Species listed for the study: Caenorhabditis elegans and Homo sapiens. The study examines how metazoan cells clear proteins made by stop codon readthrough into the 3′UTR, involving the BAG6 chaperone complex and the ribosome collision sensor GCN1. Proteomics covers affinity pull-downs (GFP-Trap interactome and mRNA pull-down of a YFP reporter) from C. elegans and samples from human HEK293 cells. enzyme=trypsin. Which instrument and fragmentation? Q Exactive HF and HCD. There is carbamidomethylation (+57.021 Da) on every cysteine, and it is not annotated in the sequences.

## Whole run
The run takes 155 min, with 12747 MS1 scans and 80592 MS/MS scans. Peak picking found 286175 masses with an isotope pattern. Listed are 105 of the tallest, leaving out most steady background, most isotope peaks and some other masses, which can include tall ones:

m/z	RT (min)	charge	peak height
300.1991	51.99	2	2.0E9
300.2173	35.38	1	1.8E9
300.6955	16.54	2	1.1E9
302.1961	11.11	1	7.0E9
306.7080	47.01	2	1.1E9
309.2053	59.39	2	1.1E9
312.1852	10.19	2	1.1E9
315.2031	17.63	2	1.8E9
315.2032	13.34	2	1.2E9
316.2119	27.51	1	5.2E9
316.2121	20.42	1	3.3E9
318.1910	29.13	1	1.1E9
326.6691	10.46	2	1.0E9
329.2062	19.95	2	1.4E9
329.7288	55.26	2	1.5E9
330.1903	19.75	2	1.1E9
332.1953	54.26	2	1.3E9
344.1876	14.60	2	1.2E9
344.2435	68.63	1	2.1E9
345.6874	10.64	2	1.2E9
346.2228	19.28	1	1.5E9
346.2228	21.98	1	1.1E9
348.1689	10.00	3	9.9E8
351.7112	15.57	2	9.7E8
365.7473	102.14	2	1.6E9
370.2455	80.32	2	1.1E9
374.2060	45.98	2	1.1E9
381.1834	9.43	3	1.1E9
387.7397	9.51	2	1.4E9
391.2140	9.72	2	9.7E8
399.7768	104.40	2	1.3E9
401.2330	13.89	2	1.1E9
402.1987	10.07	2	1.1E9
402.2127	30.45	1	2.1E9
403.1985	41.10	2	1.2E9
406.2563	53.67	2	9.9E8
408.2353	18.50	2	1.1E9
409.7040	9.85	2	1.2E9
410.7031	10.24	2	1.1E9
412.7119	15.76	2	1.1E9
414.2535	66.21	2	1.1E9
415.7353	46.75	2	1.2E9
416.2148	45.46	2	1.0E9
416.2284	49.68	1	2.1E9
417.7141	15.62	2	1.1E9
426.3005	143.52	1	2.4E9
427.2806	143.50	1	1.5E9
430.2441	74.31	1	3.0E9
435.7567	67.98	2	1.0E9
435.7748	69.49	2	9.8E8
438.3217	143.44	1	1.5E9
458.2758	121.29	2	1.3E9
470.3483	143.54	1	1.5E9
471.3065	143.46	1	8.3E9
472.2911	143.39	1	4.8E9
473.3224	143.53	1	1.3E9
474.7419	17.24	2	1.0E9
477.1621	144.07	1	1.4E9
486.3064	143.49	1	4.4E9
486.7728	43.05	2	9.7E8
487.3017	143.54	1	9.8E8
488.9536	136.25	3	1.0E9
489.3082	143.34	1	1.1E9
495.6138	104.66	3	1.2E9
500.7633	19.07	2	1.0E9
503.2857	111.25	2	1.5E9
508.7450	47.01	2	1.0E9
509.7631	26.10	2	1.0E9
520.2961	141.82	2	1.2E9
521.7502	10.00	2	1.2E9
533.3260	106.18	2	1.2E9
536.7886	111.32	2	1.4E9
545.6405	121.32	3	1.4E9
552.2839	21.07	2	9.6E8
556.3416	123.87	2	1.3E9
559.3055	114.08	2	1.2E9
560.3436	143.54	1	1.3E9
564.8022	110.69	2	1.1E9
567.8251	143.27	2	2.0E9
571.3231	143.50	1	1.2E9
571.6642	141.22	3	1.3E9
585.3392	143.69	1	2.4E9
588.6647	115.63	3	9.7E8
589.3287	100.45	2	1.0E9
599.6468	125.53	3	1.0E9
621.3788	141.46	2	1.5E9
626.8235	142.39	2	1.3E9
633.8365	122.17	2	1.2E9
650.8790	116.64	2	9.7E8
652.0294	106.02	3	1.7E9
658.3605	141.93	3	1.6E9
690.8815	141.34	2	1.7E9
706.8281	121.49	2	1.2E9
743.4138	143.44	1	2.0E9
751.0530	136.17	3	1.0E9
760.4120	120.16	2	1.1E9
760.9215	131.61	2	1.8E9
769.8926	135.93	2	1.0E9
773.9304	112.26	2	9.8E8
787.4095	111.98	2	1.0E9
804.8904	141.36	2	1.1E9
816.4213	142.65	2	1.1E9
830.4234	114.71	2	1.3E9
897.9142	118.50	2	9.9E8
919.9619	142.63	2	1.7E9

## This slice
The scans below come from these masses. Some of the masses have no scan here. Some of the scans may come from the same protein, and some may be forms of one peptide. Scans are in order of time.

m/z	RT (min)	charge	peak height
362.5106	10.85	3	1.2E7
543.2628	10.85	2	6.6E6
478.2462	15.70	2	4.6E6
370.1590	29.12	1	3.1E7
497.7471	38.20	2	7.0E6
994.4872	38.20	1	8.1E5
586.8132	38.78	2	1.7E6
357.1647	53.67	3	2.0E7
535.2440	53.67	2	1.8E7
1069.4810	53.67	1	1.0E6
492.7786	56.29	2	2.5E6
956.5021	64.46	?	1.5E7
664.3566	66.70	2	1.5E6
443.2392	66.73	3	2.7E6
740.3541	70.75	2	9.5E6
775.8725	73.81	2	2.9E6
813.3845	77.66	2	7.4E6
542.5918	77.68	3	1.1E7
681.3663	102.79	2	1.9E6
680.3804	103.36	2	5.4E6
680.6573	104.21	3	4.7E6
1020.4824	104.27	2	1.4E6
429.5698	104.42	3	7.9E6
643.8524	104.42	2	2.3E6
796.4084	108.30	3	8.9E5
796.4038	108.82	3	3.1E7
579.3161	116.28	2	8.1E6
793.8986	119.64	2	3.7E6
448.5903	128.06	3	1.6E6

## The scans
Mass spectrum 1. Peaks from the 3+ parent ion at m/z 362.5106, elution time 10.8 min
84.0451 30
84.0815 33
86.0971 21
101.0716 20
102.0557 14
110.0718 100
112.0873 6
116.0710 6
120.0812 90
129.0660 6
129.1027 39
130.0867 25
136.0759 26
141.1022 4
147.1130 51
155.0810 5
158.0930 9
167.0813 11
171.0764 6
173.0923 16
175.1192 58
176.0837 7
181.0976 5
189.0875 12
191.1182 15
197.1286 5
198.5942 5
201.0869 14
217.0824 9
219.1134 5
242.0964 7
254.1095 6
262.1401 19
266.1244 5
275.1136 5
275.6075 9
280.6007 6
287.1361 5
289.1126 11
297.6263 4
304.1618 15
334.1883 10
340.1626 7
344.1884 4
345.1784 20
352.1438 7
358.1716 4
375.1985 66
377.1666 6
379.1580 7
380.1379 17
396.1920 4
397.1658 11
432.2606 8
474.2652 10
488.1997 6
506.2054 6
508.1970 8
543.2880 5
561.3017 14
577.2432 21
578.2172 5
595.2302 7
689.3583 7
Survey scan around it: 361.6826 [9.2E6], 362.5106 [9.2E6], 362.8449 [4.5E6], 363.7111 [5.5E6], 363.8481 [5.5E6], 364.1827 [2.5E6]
Interpretation: QMHQSVAER
Conf.: very high, 99%
Other possibilities: none found
Annotated peaks:
175.1192	y(1)
304.1618	y(2)
375.1985	y(3)
474.2652	y(4)
561.3017	y(5)
689.3583	y(6)
397.1658	b(3)
158.0930	y(1)-NH3
287.1361	y(2)-NH3
358.1716	y(3)-NH3
543.2880	y(5)-H2O
242.0964	b(2)-H2O
379.1580	b(3)-H2O
380.1379	b(3)-NH3
508.1970	b(4)-NH3
254.1095	b(4)-H2O^2
595.2302	b(5)-NH3
297.6263	b(5)-H2O^2
101.0716	a(1)
84.0451	immonium E-H2O
102.0557	immonium E
110.0718	immonium H
112.0873	immonium R-NH3

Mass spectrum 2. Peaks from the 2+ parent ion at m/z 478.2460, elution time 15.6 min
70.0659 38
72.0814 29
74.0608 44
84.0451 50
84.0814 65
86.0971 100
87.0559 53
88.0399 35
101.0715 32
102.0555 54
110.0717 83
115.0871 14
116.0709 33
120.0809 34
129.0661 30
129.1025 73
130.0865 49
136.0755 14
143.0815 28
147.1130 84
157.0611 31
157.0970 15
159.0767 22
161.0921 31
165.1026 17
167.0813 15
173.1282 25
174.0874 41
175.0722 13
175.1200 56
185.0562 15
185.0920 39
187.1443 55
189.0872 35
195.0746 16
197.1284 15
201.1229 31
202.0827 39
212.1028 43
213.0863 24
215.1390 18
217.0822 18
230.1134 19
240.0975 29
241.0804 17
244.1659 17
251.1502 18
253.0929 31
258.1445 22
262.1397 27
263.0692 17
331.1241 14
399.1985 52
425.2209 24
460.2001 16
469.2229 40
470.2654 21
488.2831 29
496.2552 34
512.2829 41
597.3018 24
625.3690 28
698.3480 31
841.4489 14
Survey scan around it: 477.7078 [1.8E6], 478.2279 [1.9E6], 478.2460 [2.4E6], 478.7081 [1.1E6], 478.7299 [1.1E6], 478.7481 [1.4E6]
Interpretation: NSEILHDK
Conf.: very high, 99%
Other possibilities: none found
Annotated peaks:
147.1130	y(1)
262.1397	y(2)
399.1985	y(3)
512.2829	y(4)
625.3690	y(5)
841.4489	y(7)
202.0827	b(2)
331.1241	b(3)
129.1025	y(1)-H2O
130.0865	y(1)-NH3
185.0562	b(2)-NH3
87.0559	a(1)
174.0874	a(2)
84.0451	immonium E-H2O
84.0814	immonium K-NH3
86.0971	immonium L/I
88.0399	immonium D
102.0555	immonium E
110.0717	immonium H

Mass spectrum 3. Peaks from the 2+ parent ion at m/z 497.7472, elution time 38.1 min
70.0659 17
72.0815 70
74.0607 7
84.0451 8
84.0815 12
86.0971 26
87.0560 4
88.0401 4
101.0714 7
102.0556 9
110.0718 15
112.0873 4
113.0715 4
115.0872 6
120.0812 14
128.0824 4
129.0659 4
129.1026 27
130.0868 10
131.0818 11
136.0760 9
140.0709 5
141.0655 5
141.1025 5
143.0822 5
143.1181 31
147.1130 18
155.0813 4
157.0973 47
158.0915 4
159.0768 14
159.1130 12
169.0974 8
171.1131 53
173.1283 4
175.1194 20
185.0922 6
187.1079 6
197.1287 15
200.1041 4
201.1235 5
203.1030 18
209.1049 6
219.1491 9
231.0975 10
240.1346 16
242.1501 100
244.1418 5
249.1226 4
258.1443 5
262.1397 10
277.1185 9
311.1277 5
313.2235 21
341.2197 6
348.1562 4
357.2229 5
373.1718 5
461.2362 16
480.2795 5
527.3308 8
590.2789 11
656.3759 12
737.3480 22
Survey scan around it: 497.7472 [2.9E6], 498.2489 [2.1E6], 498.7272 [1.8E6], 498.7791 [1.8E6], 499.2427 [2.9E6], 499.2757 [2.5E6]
Interpretation: ASVFEAQDK
Conf.: very high, 99%
Other possibilities: none found
Annotated peaks:
147.1130	y(1)
262.1397	y(2)
461.2362	y(4)
590.2789	y(5)
737.3480	y(6)
159.0768	b(2)
258.1443	b(3)
129.1026	y(1)-H2O
130.0868	y(1)-NH3
373.1718	y(3)-NH3
141.0655	b(2)-H2O
240.1346	b(3)-H2O
131.0818	a(2)
348.1562	FEA internal
72.0815	immonium V
84.0451	immonium E-H2O
84.0815	immonium K-NH3
88.0401	immonium D
101.0714	immonium Q
102.0556	immonium E
120.0812	immonium F

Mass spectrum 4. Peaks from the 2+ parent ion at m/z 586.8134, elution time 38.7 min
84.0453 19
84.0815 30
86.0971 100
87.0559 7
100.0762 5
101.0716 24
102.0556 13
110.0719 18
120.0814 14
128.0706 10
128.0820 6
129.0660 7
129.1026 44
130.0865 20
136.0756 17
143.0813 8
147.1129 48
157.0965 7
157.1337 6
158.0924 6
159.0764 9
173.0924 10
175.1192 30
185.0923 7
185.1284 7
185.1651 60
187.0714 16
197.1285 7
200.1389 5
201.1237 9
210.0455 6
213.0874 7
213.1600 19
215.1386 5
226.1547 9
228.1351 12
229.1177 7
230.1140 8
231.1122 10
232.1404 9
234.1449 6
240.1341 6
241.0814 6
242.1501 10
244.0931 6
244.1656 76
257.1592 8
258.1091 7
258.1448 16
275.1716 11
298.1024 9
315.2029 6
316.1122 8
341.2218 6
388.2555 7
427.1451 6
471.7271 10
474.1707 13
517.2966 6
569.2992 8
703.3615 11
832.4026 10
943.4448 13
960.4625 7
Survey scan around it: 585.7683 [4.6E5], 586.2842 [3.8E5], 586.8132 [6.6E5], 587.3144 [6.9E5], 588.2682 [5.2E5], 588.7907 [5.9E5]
Interpretation: IVQEGEELQK
Conf.: very high, 99%
Other possibilities: none found
Annotated peaks:
147.1129	y(1)
275.1716	y(2)
388.2555	y(3)
517.2966	y(4)
703.3615	y(6)
832.4026	y(7)
960.4625	y(8)
213.1600	b(2)
341.2218	b(3)
129.1026	y(1)-H2O
130.0865	y(1)-NH3
257.1592	y(2)-H2O
258.1448	y(2)-NH3
943.4448	y(8)-NH3
471.7271	y(8)-H2O^2
185.1651	a(2)
298.1024	EGE-H2O internal
316.1122	EGE internal
84.0453	immonium E-H2O
84.0815	immonium K-NH3
86.0971	immonium L/I
101.0716	immonium Q
102.0556	immonium E

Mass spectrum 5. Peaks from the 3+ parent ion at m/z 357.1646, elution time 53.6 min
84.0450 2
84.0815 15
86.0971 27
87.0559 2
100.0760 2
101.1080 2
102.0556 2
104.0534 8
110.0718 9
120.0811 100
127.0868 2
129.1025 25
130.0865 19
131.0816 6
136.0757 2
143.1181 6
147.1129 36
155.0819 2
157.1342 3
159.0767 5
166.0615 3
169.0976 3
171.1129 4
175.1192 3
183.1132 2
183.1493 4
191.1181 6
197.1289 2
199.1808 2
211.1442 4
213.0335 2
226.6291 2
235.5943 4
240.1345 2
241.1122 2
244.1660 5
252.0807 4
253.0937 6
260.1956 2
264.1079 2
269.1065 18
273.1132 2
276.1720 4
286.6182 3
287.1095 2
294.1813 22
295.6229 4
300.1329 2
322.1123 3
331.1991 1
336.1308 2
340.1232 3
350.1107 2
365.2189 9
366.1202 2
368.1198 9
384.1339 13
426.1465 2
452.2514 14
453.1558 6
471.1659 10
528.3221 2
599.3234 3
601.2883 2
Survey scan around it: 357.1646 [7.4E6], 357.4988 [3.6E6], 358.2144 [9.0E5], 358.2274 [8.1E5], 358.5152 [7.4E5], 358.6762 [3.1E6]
Interpretation: MHDSFSAFK
Conf.: very high, 99%
Other possibilities: none found
Annotated peaks:
147.1129	y(1)
294.1813	y(2)
365.2189	y(3)
183.1132	y(3)^2
452.2514	y(4)
226.6291	y(4)^2
599.3234	y(5)
269.1065	b(2)
384.1339	b(3)
471.1659	b(4)
129.1025	y(1)-H2O
130.0865	y(1)-NH3
276.1720	y(2)-H2O
366.1202	b(3)-H2O
453.1558	b(4)-H2O
241.1122	a(2)
131.0816	SA-CO internal
159.0767	SA internal
253.0937	HD internal
322.1123	HDS-H2O internal
340.1232	HDS internal
84.0815	immonium K-NH3
101.1080	immonium K
104.0534	immonium M
110.0718	immonium H
120.0811	immonium F

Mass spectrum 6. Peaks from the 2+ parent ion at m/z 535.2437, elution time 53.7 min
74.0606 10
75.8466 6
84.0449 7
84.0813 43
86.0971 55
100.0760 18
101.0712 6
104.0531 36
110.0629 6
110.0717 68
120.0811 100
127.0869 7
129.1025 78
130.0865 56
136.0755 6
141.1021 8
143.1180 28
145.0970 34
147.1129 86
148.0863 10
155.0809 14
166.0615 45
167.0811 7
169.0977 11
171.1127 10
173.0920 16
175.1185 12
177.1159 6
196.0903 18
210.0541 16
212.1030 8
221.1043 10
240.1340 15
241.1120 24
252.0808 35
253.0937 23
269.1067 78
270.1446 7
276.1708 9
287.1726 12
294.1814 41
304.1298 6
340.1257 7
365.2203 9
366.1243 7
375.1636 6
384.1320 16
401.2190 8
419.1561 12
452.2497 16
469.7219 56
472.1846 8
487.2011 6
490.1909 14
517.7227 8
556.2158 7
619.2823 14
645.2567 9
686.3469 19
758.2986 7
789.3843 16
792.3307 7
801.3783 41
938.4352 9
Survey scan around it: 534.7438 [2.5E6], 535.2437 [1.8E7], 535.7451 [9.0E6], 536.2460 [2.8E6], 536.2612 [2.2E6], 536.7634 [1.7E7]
Same neutral mass as scan 5, at another charge and at about the same time. Recurring here: that scan's b(2), b(3), y(1), y(2), y(3) and y(4).
Interpretation: MHDSFSAFK
Conf.: very high, 99%
Other possibilities: none found
Annotated peaks:
147.1129	y(1)
294.1814	y(2)
365.2203	y(3)
452.2497	y(4)
686.3469	y(6)
801.3783	y(7)
938.4352	y(8)
469.7219	y(8)^2
269.1067	b(2)
384.1320	b(3)
129.1025	y(1)-H2O
130.0865	y(1)-NH3
276.1708	y(2)-H2O
366.1243	b(3)-H2O
758.2986	b(7)-H2O
241.1120	a(2)
253.0937	HD internal
340.1257	HDS internal
84.0813	immonium K-NH3
104.0531	immonium M
110.0717	immonium H
120.0811	immonium F

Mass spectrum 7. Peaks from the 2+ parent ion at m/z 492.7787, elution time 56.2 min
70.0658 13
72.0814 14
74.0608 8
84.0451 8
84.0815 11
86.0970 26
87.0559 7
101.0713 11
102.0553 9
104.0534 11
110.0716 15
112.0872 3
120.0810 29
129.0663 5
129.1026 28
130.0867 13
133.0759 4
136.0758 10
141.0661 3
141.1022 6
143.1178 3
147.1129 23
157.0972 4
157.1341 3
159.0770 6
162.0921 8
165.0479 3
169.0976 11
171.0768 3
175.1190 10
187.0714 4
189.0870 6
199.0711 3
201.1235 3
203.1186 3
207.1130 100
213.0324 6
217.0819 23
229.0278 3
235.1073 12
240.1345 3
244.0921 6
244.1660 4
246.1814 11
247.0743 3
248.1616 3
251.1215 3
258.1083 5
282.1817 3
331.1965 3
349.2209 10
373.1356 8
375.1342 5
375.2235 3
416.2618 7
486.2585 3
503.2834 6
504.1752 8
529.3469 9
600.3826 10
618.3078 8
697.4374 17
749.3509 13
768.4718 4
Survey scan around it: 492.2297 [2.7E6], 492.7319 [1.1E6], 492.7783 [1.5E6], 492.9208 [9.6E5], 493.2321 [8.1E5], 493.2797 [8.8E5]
Interpretation: TDAPAIVAAR
Conf.: very high, 99%
Other possibilities: none found
Annotated peaks:
175.1190	y(1)
416.2618	y(4)
529.3469	y(5)
600.3826	y(6)
697.4374	y(7)
349.2209	y(7)^2
768.4718	y(8)
217.0819	b(2)
199.0711	b(2)-H2O
74.0608	a(1)
189.0870	a(2)
240.1345	APA internal
282.1817	PAI internal
70.0658	immonium P
72.0814	immonium V
86.0970	immonium L/I
112.0872	immonium R-NH3

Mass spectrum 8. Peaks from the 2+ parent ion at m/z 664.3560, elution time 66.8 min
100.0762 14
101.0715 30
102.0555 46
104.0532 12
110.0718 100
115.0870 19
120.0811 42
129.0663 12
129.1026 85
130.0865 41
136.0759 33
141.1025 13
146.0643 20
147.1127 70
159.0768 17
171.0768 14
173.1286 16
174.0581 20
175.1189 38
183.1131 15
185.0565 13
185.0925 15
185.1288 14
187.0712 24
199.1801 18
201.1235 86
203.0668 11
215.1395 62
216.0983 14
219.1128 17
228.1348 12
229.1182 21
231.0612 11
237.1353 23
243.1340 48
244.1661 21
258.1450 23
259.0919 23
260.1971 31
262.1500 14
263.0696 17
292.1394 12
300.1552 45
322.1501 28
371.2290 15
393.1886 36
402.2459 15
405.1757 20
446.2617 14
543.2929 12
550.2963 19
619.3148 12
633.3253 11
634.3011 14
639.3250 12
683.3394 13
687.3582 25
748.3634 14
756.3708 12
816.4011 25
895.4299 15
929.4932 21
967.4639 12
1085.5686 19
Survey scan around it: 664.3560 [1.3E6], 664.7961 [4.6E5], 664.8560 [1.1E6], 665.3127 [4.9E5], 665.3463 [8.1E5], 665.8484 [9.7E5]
Interpretation: IEGVIEHFQQK
Conf.: very high, 99%
Other possibilities: none found
Annotated peaks:
147.1127	y(1)
550.2963	y(4)
687.3582	y(5)
816.4011	y(6)
929.4932	y(7)
1085.5686	y(9)
543.2929	y(9)^2
243.1340	b(2)
300.1552	b(3)
129.1026	y(1)-H2O
130.0865	y(1)-NH3
258.1450	y(2)-NH3
215.1395	a(2)
101.0715	immonium Q
102.0555	immonium E
110.0718	immonium H
120.0811	immonium F

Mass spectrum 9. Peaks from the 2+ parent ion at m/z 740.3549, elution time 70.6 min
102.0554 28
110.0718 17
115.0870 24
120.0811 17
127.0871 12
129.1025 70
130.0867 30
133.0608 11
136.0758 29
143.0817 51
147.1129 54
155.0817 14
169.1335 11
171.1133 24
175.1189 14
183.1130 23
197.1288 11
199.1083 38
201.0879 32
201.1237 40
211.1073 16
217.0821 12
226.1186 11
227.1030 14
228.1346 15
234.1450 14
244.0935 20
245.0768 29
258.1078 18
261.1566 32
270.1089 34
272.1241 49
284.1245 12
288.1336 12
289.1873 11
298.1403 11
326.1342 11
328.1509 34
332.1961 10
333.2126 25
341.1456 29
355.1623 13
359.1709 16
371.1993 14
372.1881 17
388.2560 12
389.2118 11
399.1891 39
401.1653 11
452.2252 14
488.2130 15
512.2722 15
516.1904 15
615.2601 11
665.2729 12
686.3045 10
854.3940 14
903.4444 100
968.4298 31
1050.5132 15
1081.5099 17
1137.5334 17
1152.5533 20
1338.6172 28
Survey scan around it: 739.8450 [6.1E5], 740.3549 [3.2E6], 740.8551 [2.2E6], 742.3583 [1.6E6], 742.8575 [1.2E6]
Interpretation: AAEASFPSTDDVAAK
Conf.: very high, 99%
Other possibilities: none found
Annotated peaks:
147.1129	y(1)
289.1873	y(3)
388.2560	y(4)
903.4444	y(9)
452.2252	y(9)^2
1050.5132	y(10)
1137.5334	y(11)
143.0817	b(2)
272.1241	b(3)
129.1025	y(1)-H2O
130.0867	y(1)-NH3
201.1237	y(2)-NH3
115.0870	a(2)
401.1653	PSTD internal
516.1904	PSTDD internal
615.2601	PSTDDV internal
102.0554	immonium E
120.0811	immonium F

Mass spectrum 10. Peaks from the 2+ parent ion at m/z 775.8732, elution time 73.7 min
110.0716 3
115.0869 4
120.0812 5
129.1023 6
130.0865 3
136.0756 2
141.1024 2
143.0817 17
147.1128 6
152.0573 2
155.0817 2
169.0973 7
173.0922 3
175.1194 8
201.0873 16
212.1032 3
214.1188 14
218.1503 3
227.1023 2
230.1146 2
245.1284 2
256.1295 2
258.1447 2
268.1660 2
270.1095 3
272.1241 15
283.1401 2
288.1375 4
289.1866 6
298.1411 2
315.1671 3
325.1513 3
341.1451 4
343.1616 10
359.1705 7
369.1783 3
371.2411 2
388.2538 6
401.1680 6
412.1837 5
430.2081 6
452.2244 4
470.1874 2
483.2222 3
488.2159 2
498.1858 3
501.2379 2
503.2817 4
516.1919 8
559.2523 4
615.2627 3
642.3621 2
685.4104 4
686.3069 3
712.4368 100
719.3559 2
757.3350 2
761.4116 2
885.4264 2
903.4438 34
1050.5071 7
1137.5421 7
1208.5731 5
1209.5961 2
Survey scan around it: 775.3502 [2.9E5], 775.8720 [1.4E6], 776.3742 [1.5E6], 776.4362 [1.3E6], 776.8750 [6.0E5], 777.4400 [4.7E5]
Against scan 9, the neutral mass is about 71.04 Da heavier. The peaks in common include that scan's b(2), y(1), y(3), y(4), y(9), y(9)^2, y(10) and y(11). Shifted by that mass: scan 9's b(3) to 343.1616 (b(4) here).
Interpretation: AAAEASFPSTDDVAAK
Conf.: very high, 99%
Other possibilities: none found
Annotated peaks:
147.1128	y(1)
218.1503	y(2)
289.1866	y(3)
388.2538	y(4)
503.2817	y(5)
719.3559	y(7)
903.4438	y(9)
452.2244	y(9)^2
1050.5071	y(10)
1137.5421	y(11)
1208.5731	y(12)
143.0817	b(2)
214.1188	b(3)
343.1616	b(4)
129.1023	y(1)-H2O
130.0865	y(1)-NH3
885.4264	y(9)-H2O
325.1513	b(4)-H2O
483.2222	b(6)-H2O
115.0869	a(2)
315.1671	a(4)
272.1241	AAE internal
401.1680	PSTD internal
516.1919	PSTDD internal
615.2627	PSTDDV internal
120.0812	immonium F

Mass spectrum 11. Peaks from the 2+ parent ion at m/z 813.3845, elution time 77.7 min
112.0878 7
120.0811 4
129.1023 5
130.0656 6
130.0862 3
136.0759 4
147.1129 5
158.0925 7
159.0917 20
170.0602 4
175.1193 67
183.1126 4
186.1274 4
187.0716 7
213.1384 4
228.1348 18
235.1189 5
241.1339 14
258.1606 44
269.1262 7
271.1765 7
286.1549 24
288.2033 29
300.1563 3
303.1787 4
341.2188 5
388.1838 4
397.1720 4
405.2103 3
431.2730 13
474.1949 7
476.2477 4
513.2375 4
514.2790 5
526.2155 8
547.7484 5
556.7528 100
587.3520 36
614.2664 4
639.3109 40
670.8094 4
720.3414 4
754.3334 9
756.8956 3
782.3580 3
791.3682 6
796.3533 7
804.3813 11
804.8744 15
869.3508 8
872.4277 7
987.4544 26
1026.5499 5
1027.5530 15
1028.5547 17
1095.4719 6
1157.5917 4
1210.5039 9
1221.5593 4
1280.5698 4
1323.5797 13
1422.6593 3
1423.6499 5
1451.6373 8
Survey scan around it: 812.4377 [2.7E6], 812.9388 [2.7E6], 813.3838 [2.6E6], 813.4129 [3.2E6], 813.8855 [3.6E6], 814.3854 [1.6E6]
Interpretation: WVIDSRDDYATER
Conf.: very high, 99%
Other possibilities: none found
Annotated peaks:
175.1193	y(1)
405.2103	y(3)
476.2477	y(4)
639.3109	y(5)
754.3334	y(6)
513.2375	y(8)^2
556.7528	y(9)^2
614.2664	y(10)^2
670.8094	y(11)^2
720.3414	y(12)^2
286.1549	b(2)
872.4277	b(7)
987.4544	b(8)
1221.5593	b(10)
1451.6373	b(12)
158.0925	y(1)-NH3
388.1838	y(3)-NH3
1095.4719	y(9)-NH3
547.7484	y(9)-H2O^2
1210.5039	y(10)-NH3
1323.5797	y(11)-NH3
1422.6593	y(12)-NH3
258.1606	a(2)
1423.6499	a(12)
804.3813	precursor-H2O^2
804.8744	precursor-NH3^2
474.1949	DSRD internal
112.0878	immonium R-NH3
136.0759	immonium Y
159.0917	immonium W

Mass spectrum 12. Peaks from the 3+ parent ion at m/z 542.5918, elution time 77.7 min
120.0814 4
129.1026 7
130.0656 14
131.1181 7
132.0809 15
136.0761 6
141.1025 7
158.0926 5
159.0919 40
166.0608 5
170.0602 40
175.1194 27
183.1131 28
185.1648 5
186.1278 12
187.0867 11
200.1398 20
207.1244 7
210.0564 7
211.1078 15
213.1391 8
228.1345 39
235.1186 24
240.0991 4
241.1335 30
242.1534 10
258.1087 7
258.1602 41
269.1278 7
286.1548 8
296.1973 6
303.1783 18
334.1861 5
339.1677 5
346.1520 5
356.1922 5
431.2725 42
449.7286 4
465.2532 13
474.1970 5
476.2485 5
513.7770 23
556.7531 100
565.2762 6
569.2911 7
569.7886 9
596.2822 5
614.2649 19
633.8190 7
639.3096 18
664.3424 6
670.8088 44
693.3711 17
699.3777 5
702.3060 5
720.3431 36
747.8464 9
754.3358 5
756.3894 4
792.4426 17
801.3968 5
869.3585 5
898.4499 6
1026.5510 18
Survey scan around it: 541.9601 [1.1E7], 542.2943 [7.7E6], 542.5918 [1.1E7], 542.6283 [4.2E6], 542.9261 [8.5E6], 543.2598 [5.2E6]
The same neutral mass as scan 11, in a different charge state and at about the same time. Shared peaks include scan 11's y(1), y(4), y(5), y(6), y(9)^2, y(10)^2, y(11)^2 and y(12)^2.
Interpretation: WVIDSRDDYATER
Conf.: very high, 99%
Other possibilities: none found
Annotated peaks:
175.1194	y(1)
476.2485	y(4)
639.3096	y(5)
754.3358	y(6)
869.3585	y(7)
556.7531	y(9)^2
614.2649	y(10)^2
670.8088	y(11)^2
720.3431	y(12)^2
286.1548	b(2)
158.0926	y(1)-NH3
258.1602	a(2)
474.1970	DSRD internal
136.0761	immonium Y
159.0919	immonium W
Looks chimeric with: LNLQEPHVFDQRK/3 at m/z 541.96, with b(2) 228.1345, y(3) 431.2725, y(5) 693.3711, y(6) 792.4426, y(8) 1026.5510

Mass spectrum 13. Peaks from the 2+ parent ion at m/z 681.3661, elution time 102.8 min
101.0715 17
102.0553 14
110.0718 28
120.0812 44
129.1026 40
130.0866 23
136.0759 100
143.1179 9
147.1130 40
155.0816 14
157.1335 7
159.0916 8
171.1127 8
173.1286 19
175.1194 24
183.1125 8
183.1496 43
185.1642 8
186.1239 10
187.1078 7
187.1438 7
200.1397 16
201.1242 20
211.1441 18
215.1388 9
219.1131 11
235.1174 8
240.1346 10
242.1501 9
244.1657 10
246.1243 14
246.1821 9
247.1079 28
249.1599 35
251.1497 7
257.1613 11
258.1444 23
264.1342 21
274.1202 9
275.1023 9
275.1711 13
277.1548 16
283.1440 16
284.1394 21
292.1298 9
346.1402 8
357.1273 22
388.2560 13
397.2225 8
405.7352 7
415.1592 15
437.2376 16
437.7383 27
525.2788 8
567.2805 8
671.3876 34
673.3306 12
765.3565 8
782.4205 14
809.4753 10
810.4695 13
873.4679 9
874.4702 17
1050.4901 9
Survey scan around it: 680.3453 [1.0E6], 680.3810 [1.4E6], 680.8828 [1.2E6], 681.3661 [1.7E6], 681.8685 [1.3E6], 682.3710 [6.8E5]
Interpretation: QYASIQPWIQK
Conf.: very high, 99%
Other possibilities: none found
Annotated peaks:
147.1130	y(1)
275.1711	y(2)
388.2560	y(3)
671.3876	y(5)
292.1298	b(2)
129.1026	y(1)-H2O
130.0866	y(1)-NH3
257.1613	y(2)-H2O
258.1444	y(2)-NH3
782.4205	y(6)-NH3
274.1202	b(2)-H2O
275.1023	b(2)-NH3
346.1402	b(3)-NH3
673.3306	b(6)-H2O
101.0715	a(1)
264.1342	a(2)
397.2225	PWI internal
525.2788	IQPW internal
136.0759	immonium Y
159.0916	immonium W

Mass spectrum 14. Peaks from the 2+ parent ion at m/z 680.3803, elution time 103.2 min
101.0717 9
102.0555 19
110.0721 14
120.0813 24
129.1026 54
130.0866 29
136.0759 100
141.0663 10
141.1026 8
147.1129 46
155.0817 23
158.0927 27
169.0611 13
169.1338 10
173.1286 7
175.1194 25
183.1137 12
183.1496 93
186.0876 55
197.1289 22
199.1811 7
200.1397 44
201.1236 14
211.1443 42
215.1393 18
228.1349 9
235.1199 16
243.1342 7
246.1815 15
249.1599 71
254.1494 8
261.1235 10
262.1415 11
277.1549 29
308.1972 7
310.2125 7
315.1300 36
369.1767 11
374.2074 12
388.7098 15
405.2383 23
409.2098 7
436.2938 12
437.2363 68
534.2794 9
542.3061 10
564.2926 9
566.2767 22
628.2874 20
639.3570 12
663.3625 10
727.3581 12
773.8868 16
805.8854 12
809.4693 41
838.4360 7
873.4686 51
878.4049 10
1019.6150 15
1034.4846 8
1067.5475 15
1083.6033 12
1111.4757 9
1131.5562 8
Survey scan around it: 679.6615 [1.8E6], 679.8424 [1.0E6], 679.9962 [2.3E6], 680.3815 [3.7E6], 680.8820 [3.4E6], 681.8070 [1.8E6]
Interpretation: IYPLPHM(ox)FVVK
Conf.: very high, 99%
Other possibilities: none found
Annotated peaks:
147.1129	y(1)
246.1815	y(2)
639.3570	y(5)
388.7098	y(6)^2
873.4686	y(7)
437.2363	y(7)^2
1083.6033	y(9)
542.3061	y(9)^2
277.1549	b(2)
374.2074	b(3)
129.1026	y(1)-H2O
130.0866	y(1)-NH3
809.4693	y(7)-CH4SO
405.2383	y(7)-CH4SO^2
249.1599	a(2)
308.1972	PLP internal
628.2874	PHM(ox)FV internal
727.3581	PHM(ox)FVV internal
110.0721	immonium H
120.0813	immonium F
136.0759	immonium Y

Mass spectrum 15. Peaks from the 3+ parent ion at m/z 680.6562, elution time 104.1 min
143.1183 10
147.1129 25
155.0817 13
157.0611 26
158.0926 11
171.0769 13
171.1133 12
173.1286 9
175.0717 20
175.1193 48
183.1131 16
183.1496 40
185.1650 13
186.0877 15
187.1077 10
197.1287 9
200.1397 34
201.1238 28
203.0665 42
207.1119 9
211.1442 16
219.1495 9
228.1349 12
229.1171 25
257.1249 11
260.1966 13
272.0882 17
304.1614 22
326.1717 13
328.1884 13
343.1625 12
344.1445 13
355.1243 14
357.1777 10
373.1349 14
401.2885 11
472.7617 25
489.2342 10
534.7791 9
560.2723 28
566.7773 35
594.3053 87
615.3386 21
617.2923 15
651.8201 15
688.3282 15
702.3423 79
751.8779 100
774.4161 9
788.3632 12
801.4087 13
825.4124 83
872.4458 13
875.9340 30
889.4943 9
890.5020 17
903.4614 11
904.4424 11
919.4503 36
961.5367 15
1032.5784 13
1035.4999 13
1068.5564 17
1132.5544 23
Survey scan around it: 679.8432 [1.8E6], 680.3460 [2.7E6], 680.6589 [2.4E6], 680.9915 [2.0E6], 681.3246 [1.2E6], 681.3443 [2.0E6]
Interpretation: SDSTFVTDAGDREEELLR
Conf.: very high, 99%
Other possibilities: none found
Annotated peaks:
175.1193	y(1)
401.2885	y(3)
472.7617	y(7)^2
594.3053	y(10)^2
651.8201	y(11)^2
702.3423	y(12)^2
751.8779	y(13)^2
825.4124	y(14)^2
875.9340	y(15)^2
919.4503	y(16)^2
203.0665	b(2)
158.0926	y(1)-NH3
272.0882	b(3)-H2O
373.1349	b(4)-H2O
175.0717	a(2)
173.1286	VT-CO internal
183.1131	VT-H2O internal
201.1238	VT internal
Looks chimeric with: LDVAAFKPEELK/2 at m/z 680.38, with y(1) 147.1129, b(2) 229.1171, y(2) 260.1966, b(3) 328.1884, y(5) 615.3386, y(7) 890.5020, y(8) 961.5367, y(9) 1032.5784

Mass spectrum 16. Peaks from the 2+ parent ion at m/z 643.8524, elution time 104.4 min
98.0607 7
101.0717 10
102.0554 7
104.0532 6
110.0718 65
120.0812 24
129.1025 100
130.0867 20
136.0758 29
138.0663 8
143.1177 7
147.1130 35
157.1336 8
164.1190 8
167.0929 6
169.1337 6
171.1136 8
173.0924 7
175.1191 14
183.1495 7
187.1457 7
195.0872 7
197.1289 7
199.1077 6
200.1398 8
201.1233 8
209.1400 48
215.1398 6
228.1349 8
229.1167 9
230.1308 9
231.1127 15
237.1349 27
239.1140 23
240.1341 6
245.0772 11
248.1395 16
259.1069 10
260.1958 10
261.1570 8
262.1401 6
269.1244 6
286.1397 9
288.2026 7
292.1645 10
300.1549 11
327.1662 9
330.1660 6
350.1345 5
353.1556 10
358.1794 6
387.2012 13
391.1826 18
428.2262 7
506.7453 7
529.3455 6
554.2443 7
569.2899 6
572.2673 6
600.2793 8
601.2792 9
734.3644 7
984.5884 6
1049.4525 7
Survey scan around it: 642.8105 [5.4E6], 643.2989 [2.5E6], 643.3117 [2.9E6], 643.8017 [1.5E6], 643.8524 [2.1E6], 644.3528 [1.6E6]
Interpretation: THNIGFPLM(ox)IK
Conf.: high, 90%
Other possibilities: none found
Annotated peaks:
147.1130	y(1)
260.1958	y(2)
239.1140	b(2)
353.1556	b(3)
129.1025	y(1)-H2O
130.0867	y(1)-NH3
984.5884	y(9)-CH4SO
358.1794	PLM(ox) internal
104.0532	immonium M
110.0718	immonium H
120.0812	immonium F

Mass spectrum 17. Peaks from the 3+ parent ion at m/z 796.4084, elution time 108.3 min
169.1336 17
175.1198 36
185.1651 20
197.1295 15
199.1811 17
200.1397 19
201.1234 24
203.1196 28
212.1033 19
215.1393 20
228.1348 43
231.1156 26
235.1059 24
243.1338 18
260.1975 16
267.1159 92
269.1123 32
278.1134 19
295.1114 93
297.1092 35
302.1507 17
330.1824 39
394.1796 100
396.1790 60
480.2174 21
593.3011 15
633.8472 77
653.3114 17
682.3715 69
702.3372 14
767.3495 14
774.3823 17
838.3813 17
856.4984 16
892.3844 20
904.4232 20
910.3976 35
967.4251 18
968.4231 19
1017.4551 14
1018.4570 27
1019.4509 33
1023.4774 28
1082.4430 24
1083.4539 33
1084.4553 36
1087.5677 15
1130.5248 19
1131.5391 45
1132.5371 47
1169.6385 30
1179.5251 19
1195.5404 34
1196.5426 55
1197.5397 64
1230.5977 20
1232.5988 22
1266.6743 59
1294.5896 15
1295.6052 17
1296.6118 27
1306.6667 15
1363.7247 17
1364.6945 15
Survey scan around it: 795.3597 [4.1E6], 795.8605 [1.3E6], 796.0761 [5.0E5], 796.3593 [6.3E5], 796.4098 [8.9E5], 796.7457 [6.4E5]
Interpretation: EHAAALDSDLPPPTDQQAQLLR isolated at M+1
Conf.: high, 90%
Other possibilities: none found
Annotated peaks:
175.1198	y(1)
856.4984	y(7)
1169.6385	y(10)
1266.6743	y(11)
633.8472	y(11)^2
1363.7247	y(12)
682.3715	y(12)^2
480.2174	b(5)
593.3011	b(6)
910.3976	b(9)
1023.4774	b(10)
892.3844	b(9)-H2O
1296.6118	b(13)-H2O

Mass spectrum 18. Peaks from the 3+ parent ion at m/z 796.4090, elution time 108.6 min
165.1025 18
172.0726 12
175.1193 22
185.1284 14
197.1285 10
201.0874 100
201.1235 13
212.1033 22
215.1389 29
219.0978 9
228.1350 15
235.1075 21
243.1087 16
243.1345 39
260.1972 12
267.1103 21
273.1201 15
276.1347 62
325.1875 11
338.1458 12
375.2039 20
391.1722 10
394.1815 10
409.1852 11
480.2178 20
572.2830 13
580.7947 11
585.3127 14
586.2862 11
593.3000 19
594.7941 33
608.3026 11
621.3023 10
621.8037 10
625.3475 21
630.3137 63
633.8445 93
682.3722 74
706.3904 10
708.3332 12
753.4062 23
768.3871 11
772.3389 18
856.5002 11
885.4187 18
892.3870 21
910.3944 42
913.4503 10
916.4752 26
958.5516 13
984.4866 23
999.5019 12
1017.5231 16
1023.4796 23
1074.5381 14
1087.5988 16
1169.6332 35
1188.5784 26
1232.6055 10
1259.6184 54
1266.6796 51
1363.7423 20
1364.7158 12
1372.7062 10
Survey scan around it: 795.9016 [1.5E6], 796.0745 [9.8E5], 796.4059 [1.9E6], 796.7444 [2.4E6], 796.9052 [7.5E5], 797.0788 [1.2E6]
Interpretation: EHAAALDSDLPPPTDQQAQLLR isolated at M+1
Conf.: very high, 99%
Other possibilities: none found
Annotated peaks:
175.1193	y(1)
856.5002	y(7)
1169.6332	y(10)
585.3127	y(10)^2
1266.6796	y(11)
633.8445	y(11)^2
1363.7423	y(12)
682.3722	y(12)^2
267.1103	b(2)
338.1458	b(3)
409.1852	b(4)
480.2178	b(5)
593.3000	b(6)
708.3332	b(7)
910.3944	b(9)
1023.4796	b(10)
391.1722	b(4)-H2O
892.3870	b(9)-H2O
885.4187	b(17)-NH3^2

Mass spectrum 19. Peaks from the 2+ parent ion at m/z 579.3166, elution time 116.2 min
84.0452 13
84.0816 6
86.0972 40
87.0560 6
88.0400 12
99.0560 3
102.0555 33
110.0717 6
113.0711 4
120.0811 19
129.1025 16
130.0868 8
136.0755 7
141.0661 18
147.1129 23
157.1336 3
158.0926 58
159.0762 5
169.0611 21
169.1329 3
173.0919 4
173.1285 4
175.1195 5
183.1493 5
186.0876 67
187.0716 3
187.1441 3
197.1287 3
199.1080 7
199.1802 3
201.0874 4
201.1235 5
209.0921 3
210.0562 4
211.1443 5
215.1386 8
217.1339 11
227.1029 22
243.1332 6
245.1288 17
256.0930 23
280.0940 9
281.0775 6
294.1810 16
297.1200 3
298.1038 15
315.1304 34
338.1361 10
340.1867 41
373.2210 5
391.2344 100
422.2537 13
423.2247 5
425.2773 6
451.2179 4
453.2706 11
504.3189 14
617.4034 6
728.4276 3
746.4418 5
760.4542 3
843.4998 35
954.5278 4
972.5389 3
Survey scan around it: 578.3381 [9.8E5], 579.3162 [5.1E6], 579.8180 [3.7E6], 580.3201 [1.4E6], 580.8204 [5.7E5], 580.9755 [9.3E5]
Interpretation: NAEPELLPFK
Conf.: very high, 99%
Other possibilities: none found
Annotated peaks:
147.1129	y(1)
294.1810	y(2)
391.2344	y(3)
504.3189	y(4)
617.4034	y(5)
746.4418	y(6)
843.4998	y(7)
422.2537	y(7)^2
972.5389	y(8)
186.0876	b(2)
315.1304	b(3)
129.1025	y(1)-H2O
130.0868	y(1)-NH3
373.2210	y(3)-H2O
954.5278	y(8)-H2O
169.0611	b(2)-NH3
297.1200	b(3)-H2O
298.1038	b(3)-NH3
87.0560	a(1)
158.0926	a(2)
173.0919	AE-CO internal
183.1493	LP-CO internal
199.1080	EP-CO internal
201.0874	AE internal
209.0921	EP-H2O internal
211.1443	LP internal
215.1386	EL-CO internal
217.1339	PF-CO internal
227.1029	EP internal
243.1332	EL internal
245.1288	PF internal
340.1867	PEL internal
453.2706	PELL internal
84.0452	immonium E-H2O
84.0816	immonium K-NH3
86.0972	immonium L/I
102.0555	immonium E
120.0811	immonium F

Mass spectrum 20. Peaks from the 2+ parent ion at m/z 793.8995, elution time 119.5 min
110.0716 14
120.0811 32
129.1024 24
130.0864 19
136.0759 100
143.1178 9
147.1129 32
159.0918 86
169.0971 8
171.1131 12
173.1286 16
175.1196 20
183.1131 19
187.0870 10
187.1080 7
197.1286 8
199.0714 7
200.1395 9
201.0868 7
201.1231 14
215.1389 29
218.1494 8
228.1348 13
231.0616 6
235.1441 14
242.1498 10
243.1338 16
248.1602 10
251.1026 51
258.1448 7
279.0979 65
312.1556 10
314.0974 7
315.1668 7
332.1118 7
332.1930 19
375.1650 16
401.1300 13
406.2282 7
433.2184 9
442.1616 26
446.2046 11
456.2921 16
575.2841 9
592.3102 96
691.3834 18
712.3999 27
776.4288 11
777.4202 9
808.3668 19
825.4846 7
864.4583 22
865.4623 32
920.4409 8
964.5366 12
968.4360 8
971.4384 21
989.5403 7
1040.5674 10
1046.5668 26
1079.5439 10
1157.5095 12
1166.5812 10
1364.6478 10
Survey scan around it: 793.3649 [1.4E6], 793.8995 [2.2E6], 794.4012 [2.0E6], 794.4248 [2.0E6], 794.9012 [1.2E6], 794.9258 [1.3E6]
Interpretation: DYYVGGLQVPYNAK
Conf.: very high, 99%
Other possibilities: none found
Annotated peaks:
147.1129	y(1)
218.1494	y(2)
332.1930	y(3)
592.3102	y(5)
691.3834	y(6)
989.5403	y(9)
1046.5668	y(10)
279.0979	b(2)
442.1616	b(3)
129.1024	y(1)-H2O
130.0864	y(1)-NH3
200.1395	y(2)-H2O
201.1231	y(2)-NH3
315.1668	y(3)-NH3
575.2841	y(5)-NH3
251.1026	a(2)
143.1178	GL-CO internal
171.1131	GL internal
197.1286	VP internal
228.1348	QV internal
242.1498	LQ internal
375.1650	PYN internal
446.2046	PYNA internal
136.0759	immonium Y
Looks chimeric with: ELWWYGDETSATK/2 at m/z 793.36, with b(2) 243.1338, y(2) 248.1602, y(4) 406.2282, y(8) 808.3668, y(9) 971.4384, y(10) 1157.5095

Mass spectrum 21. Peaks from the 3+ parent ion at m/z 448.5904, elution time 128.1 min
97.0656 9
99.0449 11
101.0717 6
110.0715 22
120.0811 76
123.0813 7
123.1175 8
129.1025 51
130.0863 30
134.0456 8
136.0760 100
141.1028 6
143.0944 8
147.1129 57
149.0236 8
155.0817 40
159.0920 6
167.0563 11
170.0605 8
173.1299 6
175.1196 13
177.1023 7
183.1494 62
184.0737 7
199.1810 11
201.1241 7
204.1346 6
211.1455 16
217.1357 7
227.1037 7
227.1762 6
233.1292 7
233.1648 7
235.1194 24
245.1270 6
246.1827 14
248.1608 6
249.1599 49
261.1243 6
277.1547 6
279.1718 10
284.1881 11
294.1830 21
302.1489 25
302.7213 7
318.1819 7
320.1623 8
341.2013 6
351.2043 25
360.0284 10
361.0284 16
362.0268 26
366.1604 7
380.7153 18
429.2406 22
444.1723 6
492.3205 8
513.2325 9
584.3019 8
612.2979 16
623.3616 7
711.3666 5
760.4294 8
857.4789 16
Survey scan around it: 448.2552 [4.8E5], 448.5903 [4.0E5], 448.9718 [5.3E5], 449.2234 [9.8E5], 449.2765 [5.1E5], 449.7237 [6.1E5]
Against scan 14, this peptide measures about 16.00 Da lighter. Shared peaks include scan 14's b(2), y(1) and y(2). Moved by the same mass, divided by the ion's charge: scan 14's y(5) to 623.3616, y(6)^2 to 380.7153, y(7) to 857.4789, y(7)^2 to 429.2406.
Interpretation: IYPLPHMFVVK
Conf.: very high, 99%
Other possibilities: none found
Annotated peaks:
147.1129	y(1)
246.1827	y(2)
173.1299	y(3)^2
492.3205	y(4)
623.3616	y(5)
760.4294	y(6)
380.7153	y(6)^2
857.4789	y(7)
429.2406	y(7)^2
277.1547	b(2)
129.1025	y(1)-H2O
130.0863	y(1)-NH3
249.1599	a(2)
183.1494	PL-CO internal
211.1455	PL internal
233.1292	YP-CO internal
235.1194	PH internal
261.1243	YP internal
366.1604	PHM internal
513.2325	PHMF internal
612.2979	PHMFV internal
711.3666	PHMFVV internal
110.0715	immonium H
120.0811	immonium F
136.0760	immonium Y

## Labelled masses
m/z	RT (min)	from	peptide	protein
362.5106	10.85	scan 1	QMHQSVAER	sdhb-1
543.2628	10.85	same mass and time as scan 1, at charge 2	QMHQSVAER	sdhb-1
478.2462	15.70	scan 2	NSEILHDK	acl-1
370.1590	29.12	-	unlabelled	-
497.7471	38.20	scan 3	ASVFEAQDK	try-14
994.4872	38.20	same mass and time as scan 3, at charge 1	ASVFEAQDK	try-14
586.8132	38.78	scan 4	IVQEGEELQK	rad-50
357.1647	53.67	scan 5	MHDSFSAFK	sdhb-1
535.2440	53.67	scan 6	MHDSFSAFK	sdhb-1
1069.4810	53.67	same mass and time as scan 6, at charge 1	MHDSFSAFK	sdhb-1
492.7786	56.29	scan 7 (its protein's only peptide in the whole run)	TDAPAIVAAR	coq-6 (rests on one peptide)
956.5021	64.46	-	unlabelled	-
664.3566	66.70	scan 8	IEGVIEHFQQK	pah-1
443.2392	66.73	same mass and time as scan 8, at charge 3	IEGVIEHFQQK	pah-1
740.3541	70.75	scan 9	AAEASFPSTDDVAAK	sdhb-1
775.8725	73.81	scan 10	AAAEASFPSTDDVAAK	sdhb-1
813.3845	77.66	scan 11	WVIDSRDDYATER	sdhb-1
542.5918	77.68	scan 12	WVIDSRDDYATER	sdhb-1
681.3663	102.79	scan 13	QYASIQPWIQK	sdhb-1
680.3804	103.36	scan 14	IYPLPHM(ox)FVVK	sdhb-1
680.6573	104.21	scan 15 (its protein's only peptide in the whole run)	SDSTFVTDAGDREEELLR	zipt-15 (rests on one peptide)
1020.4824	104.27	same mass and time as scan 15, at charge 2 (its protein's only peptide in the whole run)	SDSTFVTDAGDREEELLR	zipt-15 (rests on one peptide)
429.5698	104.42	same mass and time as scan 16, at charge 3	THNIGFPLM(ox)IK	pod-2
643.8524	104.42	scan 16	THNIGFPLM(ox)IK	pod-2
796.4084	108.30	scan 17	EHAAALDSDLPPPTDQQAQLLR isolated at M+1	rha-2
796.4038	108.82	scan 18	EHAAALDSDLPPPTDQQAQLLR isolated at M+1	rha-2
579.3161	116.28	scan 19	NAEPELLPFK	acl-1
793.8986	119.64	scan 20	DYYVGGLQVPYNAK	coq-5
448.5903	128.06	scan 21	IYPLPHMFVVK	sdhb-1

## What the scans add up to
- Scans 1, 5, 6, 9, 10, 11, 12, 13, 14 and 21: 7 peptides of Succinate dehydrogenase [ubiquinone] iron-sulfur subunit, mitochondrial (sdhb-1, Q09545). These scans cover residues 30-45, 141-151, 163-173, 183-191, 232-244 and 248-256 of its 298 residues.
- Scans 2 and 19: 2 peptides of Putative 1-acyl-sn-glycerol-3-phosphate acyltransferase acl-1 (acl-1, Q93841). These scans cover residues 78-85 and 172-181 of its 262 residues.